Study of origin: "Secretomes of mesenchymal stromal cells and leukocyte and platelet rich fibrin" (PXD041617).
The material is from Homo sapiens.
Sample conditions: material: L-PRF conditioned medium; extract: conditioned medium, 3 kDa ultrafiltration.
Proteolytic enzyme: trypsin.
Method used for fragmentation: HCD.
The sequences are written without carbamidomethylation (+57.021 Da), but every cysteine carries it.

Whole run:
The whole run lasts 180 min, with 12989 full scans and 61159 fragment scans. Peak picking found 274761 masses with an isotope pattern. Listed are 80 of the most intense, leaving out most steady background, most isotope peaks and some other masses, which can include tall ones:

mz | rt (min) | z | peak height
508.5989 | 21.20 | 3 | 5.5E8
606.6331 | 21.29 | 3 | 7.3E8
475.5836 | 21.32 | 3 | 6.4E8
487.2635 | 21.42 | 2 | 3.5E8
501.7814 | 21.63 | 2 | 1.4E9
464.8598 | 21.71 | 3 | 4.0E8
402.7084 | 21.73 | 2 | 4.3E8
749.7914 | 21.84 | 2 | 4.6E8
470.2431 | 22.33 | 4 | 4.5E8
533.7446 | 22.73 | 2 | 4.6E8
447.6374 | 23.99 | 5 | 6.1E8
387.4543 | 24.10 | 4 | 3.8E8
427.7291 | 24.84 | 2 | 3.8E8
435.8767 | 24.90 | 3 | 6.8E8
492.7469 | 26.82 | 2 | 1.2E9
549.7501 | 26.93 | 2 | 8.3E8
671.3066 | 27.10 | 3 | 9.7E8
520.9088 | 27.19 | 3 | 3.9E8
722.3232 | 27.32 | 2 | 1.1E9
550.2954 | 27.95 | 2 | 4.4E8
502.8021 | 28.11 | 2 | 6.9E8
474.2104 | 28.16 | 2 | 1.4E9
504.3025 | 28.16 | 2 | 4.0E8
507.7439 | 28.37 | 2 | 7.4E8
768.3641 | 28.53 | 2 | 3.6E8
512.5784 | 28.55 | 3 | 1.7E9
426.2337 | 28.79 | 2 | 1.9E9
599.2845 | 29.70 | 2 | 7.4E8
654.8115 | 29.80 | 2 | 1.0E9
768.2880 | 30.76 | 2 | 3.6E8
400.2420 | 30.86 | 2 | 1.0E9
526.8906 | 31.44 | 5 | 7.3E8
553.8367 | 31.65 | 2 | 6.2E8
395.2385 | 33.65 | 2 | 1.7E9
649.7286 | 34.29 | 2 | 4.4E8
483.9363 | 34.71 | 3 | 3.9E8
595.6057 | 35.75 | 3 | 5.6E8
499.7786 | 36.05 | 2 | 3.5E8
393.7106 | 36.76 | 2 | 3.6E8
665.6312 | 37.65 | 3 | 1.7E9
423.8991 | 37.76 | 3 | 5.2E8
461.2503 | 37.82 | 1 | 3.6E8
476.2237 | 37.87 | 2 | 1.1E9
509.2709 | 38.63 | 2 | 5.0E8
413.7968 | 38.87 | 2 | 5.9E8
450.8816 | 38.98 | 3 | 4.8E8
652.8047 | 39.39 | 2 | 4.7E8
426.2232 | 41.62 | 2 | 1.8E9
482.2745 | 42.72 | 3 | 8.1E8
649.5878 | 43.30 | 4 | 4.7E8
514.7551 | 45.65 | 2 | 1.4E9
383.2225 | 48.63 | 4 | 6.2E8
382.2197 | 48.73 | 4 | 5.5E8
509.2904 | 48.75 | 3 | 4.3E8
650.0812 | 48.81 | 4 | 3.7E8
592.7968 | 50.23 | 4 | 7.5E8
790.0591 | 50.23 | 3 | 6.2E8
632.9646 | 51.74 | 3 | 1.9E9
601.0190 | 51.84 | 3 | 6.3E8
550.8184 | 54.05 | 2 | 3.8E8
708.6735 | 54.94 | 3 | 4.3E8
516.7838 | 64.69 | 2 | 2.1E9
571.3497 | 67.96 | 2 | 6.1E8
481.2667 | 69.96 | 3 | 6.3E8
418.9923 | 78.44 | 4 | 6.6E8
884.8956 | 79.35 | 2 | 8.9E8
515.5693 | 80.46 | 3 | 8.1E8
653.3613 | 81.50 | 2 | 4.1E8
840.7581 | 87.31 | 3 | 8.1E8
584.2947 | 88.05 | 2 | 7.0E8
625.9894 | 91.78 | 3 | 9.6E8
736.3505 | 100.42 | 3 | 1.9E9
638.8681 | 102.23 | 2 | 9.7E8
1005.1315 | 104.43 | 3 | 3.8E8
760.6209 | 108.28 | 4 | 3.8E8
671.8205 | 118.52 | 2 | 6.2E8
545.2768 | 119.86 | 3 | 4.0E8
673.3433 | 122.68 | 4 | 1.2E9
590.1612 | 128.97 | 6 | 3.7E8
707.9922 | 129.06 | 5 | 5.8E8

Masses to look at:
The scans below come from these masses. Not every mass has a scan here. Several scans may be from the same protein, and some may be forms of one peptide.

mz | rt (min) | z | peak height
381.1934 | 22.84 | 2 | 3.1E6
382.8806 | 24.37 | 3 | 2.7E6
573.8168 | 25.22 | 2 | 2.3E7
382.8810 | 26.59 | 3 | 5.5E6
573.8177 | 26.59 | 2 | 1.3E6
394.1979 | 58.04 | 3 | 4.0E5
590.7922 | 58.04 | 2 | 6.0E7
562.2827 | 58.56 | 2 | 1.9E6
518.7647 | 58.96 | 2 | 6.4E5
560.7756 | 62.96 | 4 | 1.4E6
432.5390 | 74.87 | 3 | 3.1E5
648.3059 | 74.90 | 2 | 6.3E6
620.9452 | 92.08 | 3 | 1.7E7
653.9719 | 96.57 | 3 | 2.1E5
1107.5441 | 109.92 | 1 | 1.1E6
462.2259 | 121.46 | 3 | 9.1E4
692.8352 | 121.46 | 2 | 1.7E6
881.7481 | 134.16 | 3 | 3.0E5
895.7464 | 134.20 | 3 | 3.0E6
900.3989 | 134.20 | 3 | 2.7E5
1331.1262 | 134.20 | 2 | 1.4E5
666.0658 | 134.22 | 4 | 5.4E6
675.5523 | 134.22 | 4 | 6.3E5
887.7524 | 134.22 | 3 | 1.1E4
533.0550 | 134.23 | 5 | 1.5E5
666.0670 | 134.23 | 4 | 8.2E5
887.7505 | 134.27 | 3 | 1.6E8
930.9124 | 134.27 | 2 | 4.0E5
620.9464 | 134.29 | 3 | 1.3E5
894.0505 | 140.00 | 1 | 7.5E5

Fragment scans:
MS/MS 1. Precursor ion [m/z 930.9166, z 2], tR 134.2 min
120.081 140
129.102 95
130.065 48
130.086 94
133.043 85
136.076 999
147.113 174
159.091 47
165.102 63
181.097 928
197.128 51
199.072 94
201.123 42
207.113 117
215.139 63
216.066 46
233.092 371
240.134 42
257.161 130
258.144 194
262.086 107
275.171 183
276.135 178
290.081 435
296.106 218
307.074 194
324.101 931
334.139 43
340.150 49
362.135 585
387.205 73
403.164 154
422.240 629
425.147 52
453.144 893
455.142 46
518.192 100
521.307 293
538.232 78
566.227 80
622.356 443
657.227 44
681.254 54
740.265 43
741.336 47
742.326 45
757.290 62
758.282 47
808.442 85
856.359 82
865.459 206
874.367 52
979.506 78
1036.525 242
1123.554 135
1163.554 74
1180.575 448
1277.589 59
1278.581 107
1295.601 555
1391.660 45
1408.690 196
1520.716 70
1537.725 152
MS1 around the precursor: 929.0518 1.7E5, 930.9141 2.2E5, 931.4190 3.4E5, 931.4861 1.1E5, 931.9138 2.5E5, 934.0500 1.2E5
Match: YCEIDGSGNGWTVFQK, secure
From: Fibrinogen gamma chain (FGG, P02679)
Fragment annotation:
mz,ion
120.081,imm F
129.102,y1-H2O
130.086,y1-NH3
133.043,imm C(cam)
136.076,imm Y
147.113,y1
159.091,imm W
201.123,int TV
257.161,y2-H2O
258.144,y2-NH3
262.086,int CE-CO
275.171,y2
276.135,int FQ
290.081,int CE
296.106,a2
324.101,b2
387.205,int WTV
403.164,int CEI
422.240,y3
425.147,a3
453.144,b3
518.192,int CEID
521.307,y4
538.232,a4
566.227,b4
622.356,y5
681.254,b5
808.442,y6
865.459,y7
979.506,y8
1036.525,y9
1123.554,y10
1163.554,y11-NH3
1180.575,y11
1277.589,y12-H2O
1278.581,y12-NH3
1295.601,y12
1391.660,y13-NH3
1408.690,y13
1537.725,y14

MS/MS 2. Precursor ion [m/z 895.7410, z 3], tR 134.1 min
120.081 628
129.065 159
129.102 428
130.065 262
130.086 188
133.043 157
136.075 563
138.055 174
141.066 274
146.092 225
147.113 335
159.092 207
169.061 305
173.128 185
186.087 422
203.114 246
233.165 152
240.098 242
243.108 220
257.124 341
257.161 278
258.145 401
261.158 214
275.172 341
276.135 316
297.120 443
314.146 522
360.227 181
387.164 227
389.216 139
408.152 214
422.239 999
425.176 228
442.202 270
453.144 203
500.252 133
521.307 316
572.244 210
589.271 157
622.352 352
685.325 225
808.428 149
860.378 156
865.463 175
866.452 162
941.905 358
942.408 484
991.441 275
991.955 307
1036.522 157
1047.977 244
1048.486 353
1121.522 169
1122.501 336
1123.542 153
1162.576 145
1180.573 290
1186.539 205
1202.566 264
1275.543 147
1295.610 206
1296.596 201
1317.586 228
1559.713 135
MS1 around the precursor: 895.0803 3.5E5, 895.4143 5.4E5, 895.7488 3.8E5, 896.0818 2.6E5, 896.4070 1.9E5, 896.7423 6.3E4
Against scan 1, the neutral mass is about 824.38 Da heavier. Recurring here: that scan's y4, y5, y6, y7, y9, y10, y11 and y12.
Match: ANQQFLVYCEIDGSGNGWTVFQK with an aluminium ion in place of three protons (+23.958 Da); the site is not settled, probable
From: Fibrinogen gamma chain (FGG, P02679)
Fragment annotation:
mz,ion
120.081,imm F
129.102,y1-H2O
130.086,y1-NH3
133.043,imm C(cam)
136.075,imm Y
147.113,y1
159.092,imm W
169.061,b2-NH3
186.087,b2
203.114,y3-NH3^2
243.108,int NQ
257.124,int QQ
257.161,y2-H2O
258.145,y2-NH3
261.158,y4^2
275.172,y2
276.135,int QF
297.120,b3-NH3
314.146,b3
360.227,int FLV
389.216,int QFL
422.239,y3
425.176,b4-NH3
442.202,b4
521.307,y4
572.244,b5-NH3
589.271,b5
622.352,y5
685.325,b6-NH3
808.428,y6
865.463,y7
1036.522,y9
1122.501,y19^2
1123.542,y10
1162.576,y11-H2O
1180.573,y11
1186.539,y20^2
1295.610,y12

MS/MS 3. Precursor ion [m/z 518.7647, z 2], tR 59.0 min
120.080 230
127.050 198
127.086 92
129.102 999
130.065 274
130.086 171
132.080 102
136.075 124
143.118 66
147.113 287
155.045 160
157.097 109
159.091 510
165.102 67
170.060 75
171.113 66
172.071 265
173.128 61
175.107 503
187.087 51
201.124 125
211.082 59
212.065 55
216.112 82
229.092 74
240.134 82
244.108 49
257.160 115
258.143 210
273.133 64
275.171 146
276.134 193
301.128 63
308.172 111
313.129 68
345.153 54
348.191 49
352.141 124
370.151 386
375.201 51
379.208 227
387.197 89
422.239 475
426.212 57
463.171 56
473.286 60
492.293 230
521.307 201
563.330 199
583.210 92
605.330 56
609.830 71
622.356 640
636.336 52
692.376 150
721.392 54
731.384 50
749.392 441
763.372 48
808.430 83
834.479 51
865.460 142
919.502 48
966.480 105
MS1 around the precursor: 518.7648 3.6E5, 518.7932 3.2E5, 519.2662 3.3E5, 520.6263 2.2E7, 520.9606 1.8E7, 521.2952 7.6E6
Compared with scan 1, the neutral mass is about 824.30 Da lighter. Recurring here: that scan's y1, y2, y3, y4, y5, y6 and y7.
Match: GNGWTVFQK, secure
From: Fibrinogen gamma chain (FGG, P02679)
Fragment annotation:
mz,ion
120.080,imm F
129.102,y1-H2O
130.086,y1-NH3
147.113,y1
155.045,b2-NH3
159.091,imm W
172.071,b2
211.082,b3-H2O
212.065,b3-NH3
229.092,b3
257.160,y2-H2O
258.143,y2-NH3
275.171,y2
345.153,int GWT
348.191,int TVF
375.201,int VFQ
422.239,y3
521.307,y4
605.330,y5-NH3
622.356,y5
808.430,y6
865.460,y7

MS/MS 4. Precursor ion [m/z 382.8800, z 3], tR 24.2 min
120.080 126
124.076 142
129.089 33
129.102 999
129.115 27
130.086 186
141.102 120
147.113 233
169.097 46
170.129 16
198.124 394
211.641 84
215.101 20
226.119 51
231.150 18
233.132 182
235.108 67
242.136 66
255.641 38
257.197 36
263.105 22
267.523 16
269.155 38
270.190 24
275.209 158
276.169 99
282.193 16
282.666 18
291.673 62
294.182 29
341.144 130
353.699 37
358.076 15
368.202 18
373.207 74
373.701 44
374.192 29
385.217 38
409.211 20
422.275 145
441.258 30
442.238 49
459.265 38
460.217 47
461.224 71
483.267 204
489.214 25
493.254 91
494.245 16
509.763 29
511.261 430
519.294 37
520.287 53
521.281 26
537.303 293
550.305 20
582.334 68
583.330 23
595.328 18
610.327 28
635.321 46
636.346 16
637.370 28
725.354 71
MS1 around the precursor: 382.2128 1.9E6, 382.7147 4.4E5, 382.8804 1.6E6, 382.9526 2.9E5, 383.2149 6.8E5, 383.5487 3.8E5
Match: RLDGS[-18.0106]VDFKK, probable
From: Fibrinogen gamma chain (FGG, P02679)
Fragment annotation:
mz,ion
120.080,imm F
129.102,y1-H2O
129.115,a1
130.086,y1-NH3
147.113,y1
211.641,y3^2
226.119,int GS[-18.0106]V
257.197,y2-H2O
269.155,y4^2
270.190,b2
275.209,y2
341.144,int DGS[-18.0106]V
385.217,b3
422.275,y3
442.238,b4
483.267,a5
493.254,b5-H2O
511.261,b5
519.294,y4-H2O
537.303,y4
582.334,a6
610.327,b6
725.354,b7

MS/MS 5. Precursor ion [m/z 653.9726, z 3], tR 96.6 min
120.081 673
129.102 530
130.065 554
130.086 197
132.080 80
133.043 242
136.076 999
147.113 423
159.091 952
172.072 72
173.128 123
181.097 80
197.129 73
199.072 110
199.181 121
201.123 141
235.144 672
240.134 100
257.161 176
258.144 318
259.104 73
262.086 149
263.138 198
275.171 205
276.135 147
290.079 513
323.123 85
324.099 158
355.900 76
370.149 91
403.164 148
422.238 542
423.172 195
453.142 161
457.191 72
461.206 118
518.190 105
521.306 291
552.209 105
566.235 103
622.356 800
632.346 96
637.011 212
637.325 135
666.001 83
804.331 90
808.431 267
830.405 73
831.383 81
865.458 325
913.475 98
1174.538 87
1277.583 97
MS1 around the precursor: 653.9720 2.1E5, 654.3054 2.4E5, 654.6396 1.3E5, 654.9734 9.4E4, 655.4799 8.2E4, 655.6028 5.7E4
Compared with scan 1, this peptide measures about 99.08 Da heavier. Shared peaks include scan 1's y1, y2, y3, y4, y5, y6 and y7. Moved by the same mass: scan 1's b2 to 423.172 (b3 here), b3 to 552.209 (b4 here).
Match: VYCEIDGSGNGWTVFQK, probable
From: Fibrinogen gamma chain (FGG, P02679)
Fragment annotation:
mz,ion
120.081,imm F
129.102,y1-H2O
130.086,y1-NH3
133.043,imm C(cam)
136.076,imm Y
147.113,y1
159.091,imm W
172.072,int GN
173.128,int TV-CO
201.123,int TV
235.144,a2
257.161,y2-H2O
258.144,y2-NH3
259.104,int SGN
262.086,int CE-CO
263.138,b2
275.171,y2
276.135,int FQ
290.079,int CE
324.099,int YC
403.164,int CEI
422.238,y3
423.172,b3
453.142,int YCE
518.190,int CEID
521.306,y4
552.209,b4
622.356,y5
808.431,y6
865.458,y7
1277.583,y12-H2O

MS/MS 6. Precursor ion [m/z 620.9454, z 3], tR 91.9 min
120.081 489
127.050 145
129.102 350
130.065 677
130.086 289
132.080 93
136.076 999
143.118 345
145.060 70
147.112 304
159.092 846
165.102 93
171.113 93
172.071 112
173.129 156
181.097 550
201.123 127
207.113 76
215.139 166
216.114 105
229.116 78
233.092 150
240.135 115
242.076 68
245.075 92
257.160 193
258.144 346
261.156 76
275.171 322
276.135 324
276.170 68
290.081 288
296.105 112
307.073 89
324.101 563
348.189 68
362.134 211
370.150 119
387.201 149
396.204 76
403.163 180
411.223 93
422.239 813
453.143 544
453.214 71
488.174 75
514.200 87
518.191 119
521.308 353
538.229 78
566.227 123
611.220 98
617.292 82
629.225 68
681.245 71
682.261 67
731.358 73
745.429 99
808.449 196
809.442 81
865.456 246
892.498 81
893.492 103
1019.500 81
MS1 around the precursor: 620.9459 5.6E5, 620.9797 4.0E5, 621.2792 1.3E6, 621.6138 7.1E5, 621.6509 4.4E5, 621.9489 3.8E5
The same neutral mass as scan 1, in a different charge state, but 42 min earlier. Shared peaks include scan 1's b2, b3, b4, y1, y2, y3, y4 and y7.
Match: YCEIDGSGNGWTVFQK, secure
From: Fibrinogen gamma chain (FGG, P02679)
Fragment annotation:
mz,ion
120.081,imm F
127.050,int GS-H2O
129.102,y1-H2O
130.086,y1-NH3
136.076,imm Y
145.060,int GS
147.112,y1
159.092,imm W
172.071,int GN
173.129,int TV-CO
201.123,int TV
229.116,int ID
257.160,y2-H2O
258.144,y2-NH3
261.156,y4^2
275.171,y2
276.135,int FQ
290.081,int CE
296.105,a2
324.101,b2
348.189,int TVF
387.201,int WTV
396.204,y6-NH3^2
403.163,int CEI
422.239,y3
453.143,b3
518.191,int CEID
521.308,y4
538.229,a4
566.227,b4
865.456,y7
1019.500,y9-NH3

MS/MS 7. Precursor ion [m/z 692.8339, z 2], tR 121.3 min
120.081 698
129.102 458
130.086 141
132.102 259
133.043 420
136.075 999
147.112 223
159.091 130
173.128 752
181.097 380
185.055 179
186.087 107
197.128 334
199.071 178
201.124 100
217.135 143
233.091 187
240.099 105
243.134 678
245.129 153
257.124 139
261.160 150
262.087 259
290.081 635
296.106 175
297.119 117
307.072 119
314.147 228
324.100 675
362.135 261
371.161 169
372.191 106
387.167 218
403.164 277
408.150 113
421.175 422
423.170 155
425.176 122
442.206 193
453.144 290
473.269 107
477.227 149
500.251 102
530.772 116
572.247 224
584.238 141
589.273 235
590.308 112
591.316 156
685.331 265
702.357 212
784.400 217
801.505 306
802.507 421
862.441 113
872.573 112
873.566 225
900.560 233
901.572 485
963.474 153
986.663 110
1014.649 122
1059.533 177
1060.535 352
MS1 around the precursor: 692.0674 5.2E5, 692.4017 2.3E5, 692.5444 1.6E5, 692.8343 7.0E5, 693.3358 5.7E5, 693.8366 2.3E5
Against scan 2, this peptide measures about 1300.55 Da lighter. Recurring here: that scan's b2, b3, b4 and b5.
Match: ANQQFLVYCEI, secure
From: Fibrinogen gamma chain (FGG, P02679)
Fragment annotation:
mz,ion
120.081,imm F
132.102,y1
133.043,imm C(cam)
136.075,imm Y
186.087,b2
243.134,y2-H2O
297.119,b3-NH3
314.147,b3
403.164,y3-H2O
421.175,y3
423.170,int VYC
425.176,b4-NH3
442.206,b4
453.144,int YCE
572.247,b5-NH3
584.238,y4
589.273,b5
685.331,b6-NH3
702.357,b6
784.400,b7-NH3

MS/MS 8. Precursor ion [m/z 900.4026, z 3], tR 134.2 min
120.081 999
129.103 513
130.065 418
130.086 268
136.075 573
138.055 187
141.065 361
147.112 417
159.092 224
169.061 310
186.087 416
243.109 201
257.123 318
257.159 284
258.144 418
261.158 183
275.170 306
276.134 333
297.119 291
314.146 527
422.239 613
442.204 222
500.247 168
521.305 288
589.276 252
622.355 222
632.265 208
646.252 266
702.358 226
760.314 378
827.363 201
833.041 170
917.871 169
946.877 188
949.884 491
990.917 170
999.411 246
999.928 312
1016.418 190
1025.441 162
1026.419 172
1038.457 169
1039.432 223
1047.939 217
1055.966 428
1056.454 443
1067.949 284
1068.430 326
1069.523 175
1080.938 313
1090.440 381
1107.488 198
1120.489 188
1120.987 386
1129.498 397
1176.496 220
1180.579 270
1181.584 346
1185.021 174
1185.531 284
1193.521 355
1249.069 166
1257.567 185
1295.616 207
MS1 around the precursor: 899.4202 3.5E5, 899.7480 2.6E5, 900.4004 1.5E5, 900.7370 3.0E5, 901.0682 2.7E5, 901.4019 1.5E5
Relative to scan 2, this peptide measures about 13.98 Da heavier. The peaks in common include that scan's y1, y2, y3, y4, y4^2, y5, y11 and y12. Shifted by that mass, divided by the ion's charge: scan 2's y19^2 to 1129.498, y20^2 to 1193.521.
Match: ANQQFLVYCEIDGSGNGWTVFQK with a calcium ion in place of two protons (+37.947 Da); the site is not settled, probable
From: Fibrinogen gamma chain (FGG, P02679)
Fragment annotation:
mz,ion
120.081,imm F
129.103,y1-H2O
130.086,y1-NH3
136.075,imm Y
147.112,y1
159.092,imm W
169.061,b2-NH3
186.087,b2
243.109,int NQ
257.123,int QQ
257.159,y2-H2O
258.144,y2-NH3
261.158,y4^2
275.170,y2
276.134,int QF
297.119,b3-NH3
314.146,b3
422.239,y3
442.204,b4
521.305,y4
589.276,b5
622.355,y5
702.358,b6
949.884,y16^2
990.917,y17-NH3^2
999.411,y17^2
1055.966,y18^2
1107.488,b9-NH3
1120.489,y19-H2O^2
1120.987,y19-NH3^2
1129.498,y19^2
1180.579,y11
1181.584,y11 13C
1185.021,y20-NH3^2
1185.531,y20-NH3^2 13C
1193.521,y20^2
1257.567,y21^2
1295.616,y12

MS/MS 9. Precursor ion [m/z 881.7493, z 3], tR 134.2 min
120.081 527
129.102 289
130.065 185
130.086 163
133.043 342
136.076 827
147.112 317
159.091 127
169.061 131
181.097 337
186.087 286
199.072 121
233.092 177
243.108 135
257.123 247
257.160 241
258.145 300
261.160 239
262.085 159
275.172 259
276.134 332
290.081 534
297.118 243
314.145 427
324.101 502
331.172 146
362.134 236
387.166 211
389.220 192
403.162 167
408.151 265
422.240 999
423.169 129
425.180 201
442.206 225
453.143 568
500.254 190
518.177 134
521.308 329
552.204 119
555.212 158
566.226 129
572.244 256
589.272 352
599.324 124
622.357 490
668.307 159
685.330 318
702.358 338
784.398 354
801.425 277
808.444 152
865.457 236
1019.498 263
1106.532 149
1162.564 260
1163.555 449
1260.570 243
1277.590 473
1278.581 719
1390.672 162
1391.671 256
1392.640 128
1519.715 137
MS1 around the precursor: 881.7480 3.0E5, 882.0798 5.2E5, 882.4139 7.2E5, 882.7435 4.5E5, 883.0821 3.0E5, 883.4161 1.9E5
Compared with scan 2, the neutral mass is about 41.98 Da lighter. Shared peaks include scan 2's b5, y1, y2, y3, y4, y4^2, y5 and y7.
Match: ANQQFLVYCEIDGS[-18.0106]GNGWTVFQK, favoured; ANQQFLVYCEID[-18.0106]GSGNGWTVFQK, outside chance
From: Fibrinogen gamma chain (FGG, P02679)
Fragment annotation for the leading candidate:
mz,ion
120.081,imm F
129.102,y1-H2O
130.086,y1-NH3
133.043,imm C(cam)
136.076,imm Y
147.112,y1
159.091,imm W
169.061,b2-NH3
186.087,b2
243.108,int NQ
257.123,int QQ
257.160,y2-H2O
258.145,y2-NH3
261.160,y4^2
262.085,int CE-CO
275.172,y2
276.134,int QF
290.081,int CE
297.118,b3-NH3
314.145,b3
324.101,int YC
389.220,int QFL
403.162,int CEI
422.240,y3
423.169,int VYC
425.180,b4-NH3
442.206,b4
453.143,int YCE
521.308,y4
566.226,int YCEI
572.244,b5-NH3
589.272,b5
622.357,y5
685.330,b6-NH3
702.358,b6
784.398,b7-NH3
801.425,b7
865.457,y7
1019.498,y9-NH3
1162.564,y11
1260.570,y12-NH3
1277.590,y12
1390.672,y13
1391.671,y13 13C
1519.715,y14

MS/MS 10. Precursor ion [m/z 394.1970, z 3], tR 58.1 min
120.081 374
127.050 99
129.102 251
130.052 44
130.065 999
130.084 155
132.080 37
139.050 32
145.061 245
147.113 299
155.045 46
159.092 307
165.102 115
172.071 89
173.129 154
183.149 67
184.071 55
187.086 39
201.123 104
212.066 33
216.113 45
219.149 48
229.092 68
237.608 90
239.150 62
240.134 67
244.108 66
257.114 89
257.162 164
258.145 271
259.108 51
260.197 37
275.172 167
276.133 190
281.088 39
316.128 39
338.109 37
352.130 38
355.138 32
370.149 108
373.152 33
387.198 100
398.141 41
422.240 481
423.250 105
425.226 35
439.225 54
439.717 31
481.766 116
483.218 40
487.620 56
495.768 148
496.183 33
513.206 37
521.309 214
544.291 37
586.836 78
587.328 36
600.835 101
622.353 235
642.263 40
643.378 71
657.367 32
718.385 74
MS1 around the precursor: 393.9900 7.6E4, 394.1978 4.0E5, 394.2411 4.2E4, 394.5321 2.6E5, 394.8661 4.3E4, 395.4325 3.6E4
Relative to scan 3, the neutral mass is about 144.05 Da heavier. Shared peaks include that scan's y1, y2, y3, y4 and y5. Moved by the same mass: that scan's b2 to 316.128 (b4 here).
Match: GSGNGWTVFQK, secure
From: Fibrinogen gamma chain (FGG, P02679)
Fragment annotation:
mz,ion
120.081,imm F
127.050,b2-H2O
129.102,y1-H2O
130.084,y1-NH3
145.061,b2
147.113,y1
159.092,imm W
172.071,int GN
173.129,int TV-CO
184.071,b3-H2O
201.123,int TV
216.113,int GW-CO
229.092,int GNG
244.108,int GW
257.162,y2-H2O
258.145,y2-NH3
275.172,y2
276.133,int FQ
316.128,b4
355.138,b5-H2O
422.240,y3
521.309,y4
622.353,y5
642.263,b7-H2O

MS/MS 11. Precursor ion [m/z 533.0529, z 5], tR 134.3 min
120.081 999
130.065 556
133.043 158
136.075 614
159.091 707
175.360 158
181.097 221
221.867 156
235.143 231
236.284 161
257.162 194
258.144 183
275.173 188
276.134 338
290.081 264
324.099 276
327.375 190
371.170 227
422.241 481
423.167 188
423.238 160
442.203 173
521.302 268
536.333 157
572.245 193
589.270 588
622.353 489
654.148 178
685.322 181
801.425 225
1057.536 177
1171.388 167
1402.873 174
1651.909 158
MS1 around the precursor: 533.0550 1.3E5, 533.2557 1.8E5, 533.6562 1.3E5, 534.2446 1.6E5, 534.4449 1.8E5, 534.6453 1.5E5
Against scan 2, the neutral mass is about 23.97 Da lighter. Shared peaks include scan 2's b4, b5, y2, y3, y4 and y5.
Match: ANQQFLVYCEIDGSGNGWTVFQK, probable
From: Fibrinogen gamma chain (FGG, P02679)
Fragment annotation:
mz,ion
120.081,imm F
133.043,imm C(cam)
136.075,imm Y
159.091,imm W
257.162,y2-H2O
258.144,y2-NH3
275.173,y2
276.134,int QF
290.081,int CE
324.099,int YC
422.241,y3
423.167,int VYC
442.203,b4
521.302,y4
572.245,b5-NH3
589.270,b5
622.353,y5
685.322,b6-NH3
801.425,b7

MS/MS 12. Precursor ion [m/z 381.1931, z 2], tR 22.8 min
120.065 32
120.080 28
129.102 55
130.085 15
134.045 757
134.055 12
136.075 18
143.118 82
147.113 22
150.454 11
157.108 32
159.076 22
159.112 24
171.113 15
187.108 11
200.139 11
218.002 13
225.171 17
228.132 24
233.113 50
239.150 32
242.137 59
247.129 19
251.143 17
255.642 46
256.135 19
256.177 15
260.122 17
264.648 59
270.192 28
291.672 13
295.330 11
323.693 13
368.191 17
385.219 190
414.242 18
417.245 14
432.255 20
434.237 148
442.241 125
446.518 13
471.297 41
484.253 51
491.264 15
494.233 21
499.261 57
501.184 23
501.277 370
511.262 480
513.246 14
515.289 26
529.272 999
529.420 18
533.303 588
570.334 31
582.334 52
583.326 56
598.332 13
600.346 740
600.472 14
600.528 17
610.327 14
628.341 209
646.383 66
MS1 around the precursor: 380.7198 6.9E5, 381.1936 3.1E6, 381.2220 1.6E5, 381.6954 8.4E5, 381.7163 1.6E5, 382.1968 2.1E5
Compared with scan 4, the neutral mass is about 385.25 Da lighter. Recurring here: that scan's b2, b3 and b4.
Match: RLDGSVD, probable
From: Fibrinogen gamma chain (FGG, P02679)
Fragment annotation:
mz,ion
134.045,y1
159.112,int SV-CO
187.108,int SV
233.113,y2
256.135,b5-H2O^2
270.192,b2
368.191,b3-NH3
385.219,b3
414.242,a4
442.241,b4
501.277,a5
511.262,b5-H2O
529.272,b5
600.346,a6
610.327,b6-H2O
628.341,b6

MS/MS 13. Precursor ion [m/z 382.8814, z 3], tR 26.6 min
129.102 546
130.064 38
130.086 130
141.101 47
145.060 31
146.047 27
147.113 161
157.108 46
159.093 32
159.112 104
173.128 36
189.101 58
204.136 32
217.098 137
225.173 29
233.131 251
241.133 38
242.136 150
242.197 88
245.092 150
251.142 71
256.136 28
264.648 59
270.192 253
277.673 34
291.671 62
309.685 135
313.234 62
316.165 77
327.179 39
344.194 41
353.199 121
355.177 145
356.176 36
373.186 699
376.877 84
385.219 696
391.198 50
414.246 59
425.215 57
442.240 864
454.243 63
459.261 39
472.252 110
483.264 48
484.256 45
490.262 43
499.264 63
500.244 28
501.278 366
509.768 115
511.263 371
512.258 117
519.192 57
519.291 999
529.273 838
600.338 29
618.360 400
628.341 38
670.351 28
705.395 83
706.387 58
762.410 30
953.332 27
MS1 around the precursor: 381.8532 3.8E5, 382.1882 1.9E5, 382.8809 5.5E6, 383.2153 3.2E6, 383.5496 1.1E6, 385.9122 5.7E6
The same precursor as scan 4, but 2 min later. A modification may sit on another residue here, which would move the fragments between the two sites. The peaks in common include that scan's b2, b3, b4 and y1.
Match: RLDGSVD[-18.0106]FKK, probable
From: Fibrinogen gamma chain (FGG, P02679)
Fragment annotation:
mz,ion
129.102,y1-H2O
130.086,y1-NH3
145.060,int GS
147.113,y1
217.098,int D[-18.0106]F-CO
242.197,a2
245.092,int D[-18.0106]F
251.142,y4-H2O^2
256.136,b5-H2O^2
270.192,b2
309.685,y5^2
344.194,y6-H2O^2
353.199,y6^2
373.186,int D[-18.0106]FK
376.877,precursor-H2O^3
385.219,b3
414.246,a4
425.215,b4-NH3
442.240,b4
472.252,int VD[-18.0106]FK
501.278,y4-H2O
511.263,b5-H2O
519.291,y4
529.273,b5
618.360,y5
628.341,b6
705.395,y6
762.410,y7

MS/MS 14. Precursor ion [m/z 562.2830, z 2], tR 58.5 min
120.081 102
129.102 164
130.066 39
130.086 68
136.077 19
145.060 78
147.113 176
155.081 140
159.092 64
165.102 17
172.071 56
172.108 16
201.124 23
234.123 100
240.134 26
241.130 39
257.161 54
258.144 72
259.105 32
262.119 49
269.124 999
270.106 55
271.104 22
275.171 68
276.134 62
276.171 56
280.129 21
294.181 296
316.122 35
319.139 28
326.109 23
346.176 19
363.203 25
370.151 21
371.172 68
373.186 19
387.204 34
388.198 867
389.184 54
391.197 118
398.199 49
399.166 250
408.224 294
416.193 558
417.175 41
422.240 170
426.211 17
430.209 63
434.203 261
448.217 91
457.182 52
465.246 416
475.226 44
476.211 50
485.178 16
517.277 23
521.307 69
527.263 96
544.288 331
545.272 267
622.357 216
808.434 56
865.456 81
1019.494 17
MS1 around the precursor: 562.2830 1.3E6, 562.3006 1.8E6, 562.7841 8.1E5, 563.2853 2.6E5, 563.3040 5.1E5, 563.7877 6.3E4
Against scan 10, the neutral mass is about 57.02 Da lighter. The peaks in common include that scan's y1, y2, y3, y4 and y5. Shifted by that mass: that scan's b4 to 259.105 (b3 here).
Match: SGNGWTVFQK, secure
From: Fibrinogen gamma chain (FGG, P02679)
Fragment annotation:
mz,ion
120.081,imm F
129.102,y1-H2O
130.086,y1-NH3
145.060,b2
147.113,y1
159.092,imm W
257.161,y2-H2O
258.144,y2-NH3
259.105,b3
275.171,y2
316.122,b4
422.240,y3
485.178,b5-NH3
521.307,y4
622.357,y5
808.434,y6
865.456,y7
1019.494,y9-NH3

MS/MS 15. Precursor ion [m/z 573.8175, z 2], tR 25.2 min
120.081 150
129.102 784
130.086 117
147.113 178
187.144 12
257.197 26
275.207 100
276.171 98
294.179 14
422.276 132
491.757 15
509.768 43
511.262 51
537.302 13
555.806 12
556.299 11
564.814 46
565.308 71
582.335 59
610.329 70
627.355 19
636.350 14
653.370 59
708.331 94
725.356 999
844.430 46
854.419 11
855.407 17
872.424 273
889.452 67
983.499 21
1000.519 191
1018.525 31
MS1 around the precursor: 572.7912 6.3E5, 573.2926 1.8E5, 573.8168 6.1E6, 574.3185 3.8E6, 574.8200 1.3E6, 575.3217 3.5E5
Match: RLD[-18.0106]GSVDFKK, uncertain; RLDGS[-18.0106]VDFKK, uncertain
From: Fibrinogen gamma chain (FGG, P02679)
Fragment annotation for the leading candidate:
mz,ion
120.081,imm F
129.102,y1-H2O
130.086,y1-NH3
147.113,y1
257.197,y2-H2O
275.207,y2
276.171,int FK
422.276,y3
491.757,b9-H2O^2
511.262,b5
537.302,y4
564.814,precursor-H2O^2
565.308,precursor-NH3^2
582.335,a6
610.329,b6
708.331,b7-NH3
725.356,b7
844.430,a8
854.419,b8-H2O
872.424,b8
983.499,b9-NH3
1000.519,b9

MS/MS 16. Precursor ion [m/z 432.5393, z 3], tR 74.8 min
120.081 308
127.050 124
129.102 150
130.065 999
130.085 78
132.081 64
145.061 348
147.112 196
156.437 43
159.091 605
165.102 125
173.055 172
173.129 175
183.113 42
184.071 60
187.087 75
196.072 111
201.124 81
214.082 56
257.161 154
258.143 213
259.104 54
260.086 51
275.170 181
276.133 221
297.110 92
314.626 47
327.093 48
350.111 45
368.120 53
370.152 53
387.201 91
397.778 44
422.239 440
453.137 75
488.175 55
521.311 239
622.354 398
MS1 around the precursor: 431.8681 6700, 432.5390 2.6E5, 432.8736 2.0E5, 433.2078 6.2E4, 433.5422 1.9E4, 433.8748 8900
Against scan 10, this peptide measures about 115.03 Da heavier. The peaks in common include that scan's y1, y2, y3, y4 and y5. Shifted by that mass: that scan's b2 to 260.086 (b3 here).
Match: DGSGNGWTVFQK, secure
From: Fibrinogen gamma chain (FGG, P02679)
Fragment annotation:
mz,ion
120.081,imm F
129.102,y1-H2O
130.085,y1-NH3
145.061,a2
147.112,y1
159.091,imm W
173.055,b2
173.129,int TV-CO
183.113,int TV-H2O
201.124,int TV
257.161,y2-H2O
258.143,y2-NH3
259.104,int SGN
260.086,b3
275.170,y2
276.133,int FQ
387.201,int WTV
422.239,y3
488.175,b6
521.311,y4
622.354,y5

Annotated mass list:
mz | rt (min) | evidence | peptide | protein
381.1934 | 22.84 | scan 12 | RLDGSVD | FGG
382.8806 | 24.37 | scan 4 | RLDGS[-18.0106]VDFKK | FGG
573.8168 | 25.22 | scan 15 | RLD[-18.0106]GSVDFKK (site uncertain) | FGG
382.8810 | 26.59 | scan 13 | RLDGSVD[-18.0106]FKK | FGG
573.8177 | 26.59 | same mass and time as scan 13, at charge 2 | RLDGSVD[-18.0106]FKK | FGG
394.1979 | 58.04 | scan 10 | GSGNGWTVFQK | FGG
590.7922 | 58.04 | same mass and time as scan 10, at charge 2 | GSGNGWTVFQK | FGG
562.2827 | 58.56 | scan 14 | SGNGWTVFQK | FGG
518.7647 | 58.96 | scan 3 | GNGWTVFQK | FGG
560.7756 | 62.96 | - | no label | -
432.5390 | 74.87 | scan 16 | DGSGNGWTVFQK | FGG
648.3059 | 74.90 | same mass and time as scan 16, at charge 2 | DGSGNGWTVFQK | FGG
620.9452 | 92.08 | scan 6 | YCEIDGSGNGWTVFQK | FGG
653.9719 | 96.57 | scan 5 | VYCEIDGSGNGWTVFQK | FGG
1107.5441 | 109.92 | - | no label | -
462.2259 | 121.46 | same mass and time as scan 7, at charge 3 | ANQQFLVYCEI | FGG
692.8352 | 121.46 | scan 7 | ANQQFLVYCEI | FGG
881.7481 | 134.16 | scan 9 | ANQQFLVYCEIDGS[-18.0106]GNGWTVFQK (site uncertain) | FGG
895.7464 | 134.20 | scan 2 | ANQQFLVYCEIDGSGNGWTVFQK plus an aluminium ion in place of three protons (+23.958 Da), site not determined | FGG
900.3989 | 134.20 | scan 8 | ANQQFLVYCEIDGSGNGWTVFQK with a calcium ion in place of two protons (+37.947 Da) (unlocalised) | FGG
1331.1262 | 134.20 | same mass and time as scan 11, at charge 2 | ANQQFLVYCEIDGSGNGWTVFQK | FGG
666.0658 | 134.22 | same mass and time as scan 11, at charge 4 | ANQQFLVYCEIDGSGNGWTVFQK | FGG
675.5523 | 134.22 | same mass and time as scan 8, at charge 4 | ANQQFLVYCEIDGSGNGWTVFQK and a calcium ion in place of two protons (+37.947 Da), position not fixed by the fragments | FGG
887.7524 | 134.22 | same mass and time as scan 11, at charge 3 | ANQQFLVYCEIDGSGNGWTVFQK | FGG
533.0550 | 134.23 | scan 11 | ANQQFLVYCEIDGSGNGWTVFQK | FGG
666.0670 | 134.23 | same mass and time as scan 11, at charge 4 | ANQQFLVYCEIDGSGNGWTVFQK | FGG
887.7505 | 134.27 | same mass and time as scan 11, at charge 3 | ANQQFLVYCEIDGSGNGWTVFQK | FGG
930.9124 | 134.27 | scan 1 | YCEIDGSGNGWTVFQK | FGG
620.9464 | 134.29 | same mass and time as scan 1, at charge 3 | YCEIDGSGNGWTVFQK | FGG
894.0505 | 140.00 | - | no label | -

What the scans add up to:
- Scans 1, 2, 3, 4, 5, 6, 7, 8, 9, 10, 11, 12, 13, 14, 15 and 16: 10 peptides of Fibrinogen gamma chain (FGG, P02679). These scans cover residues 200-232 of its 453 residues.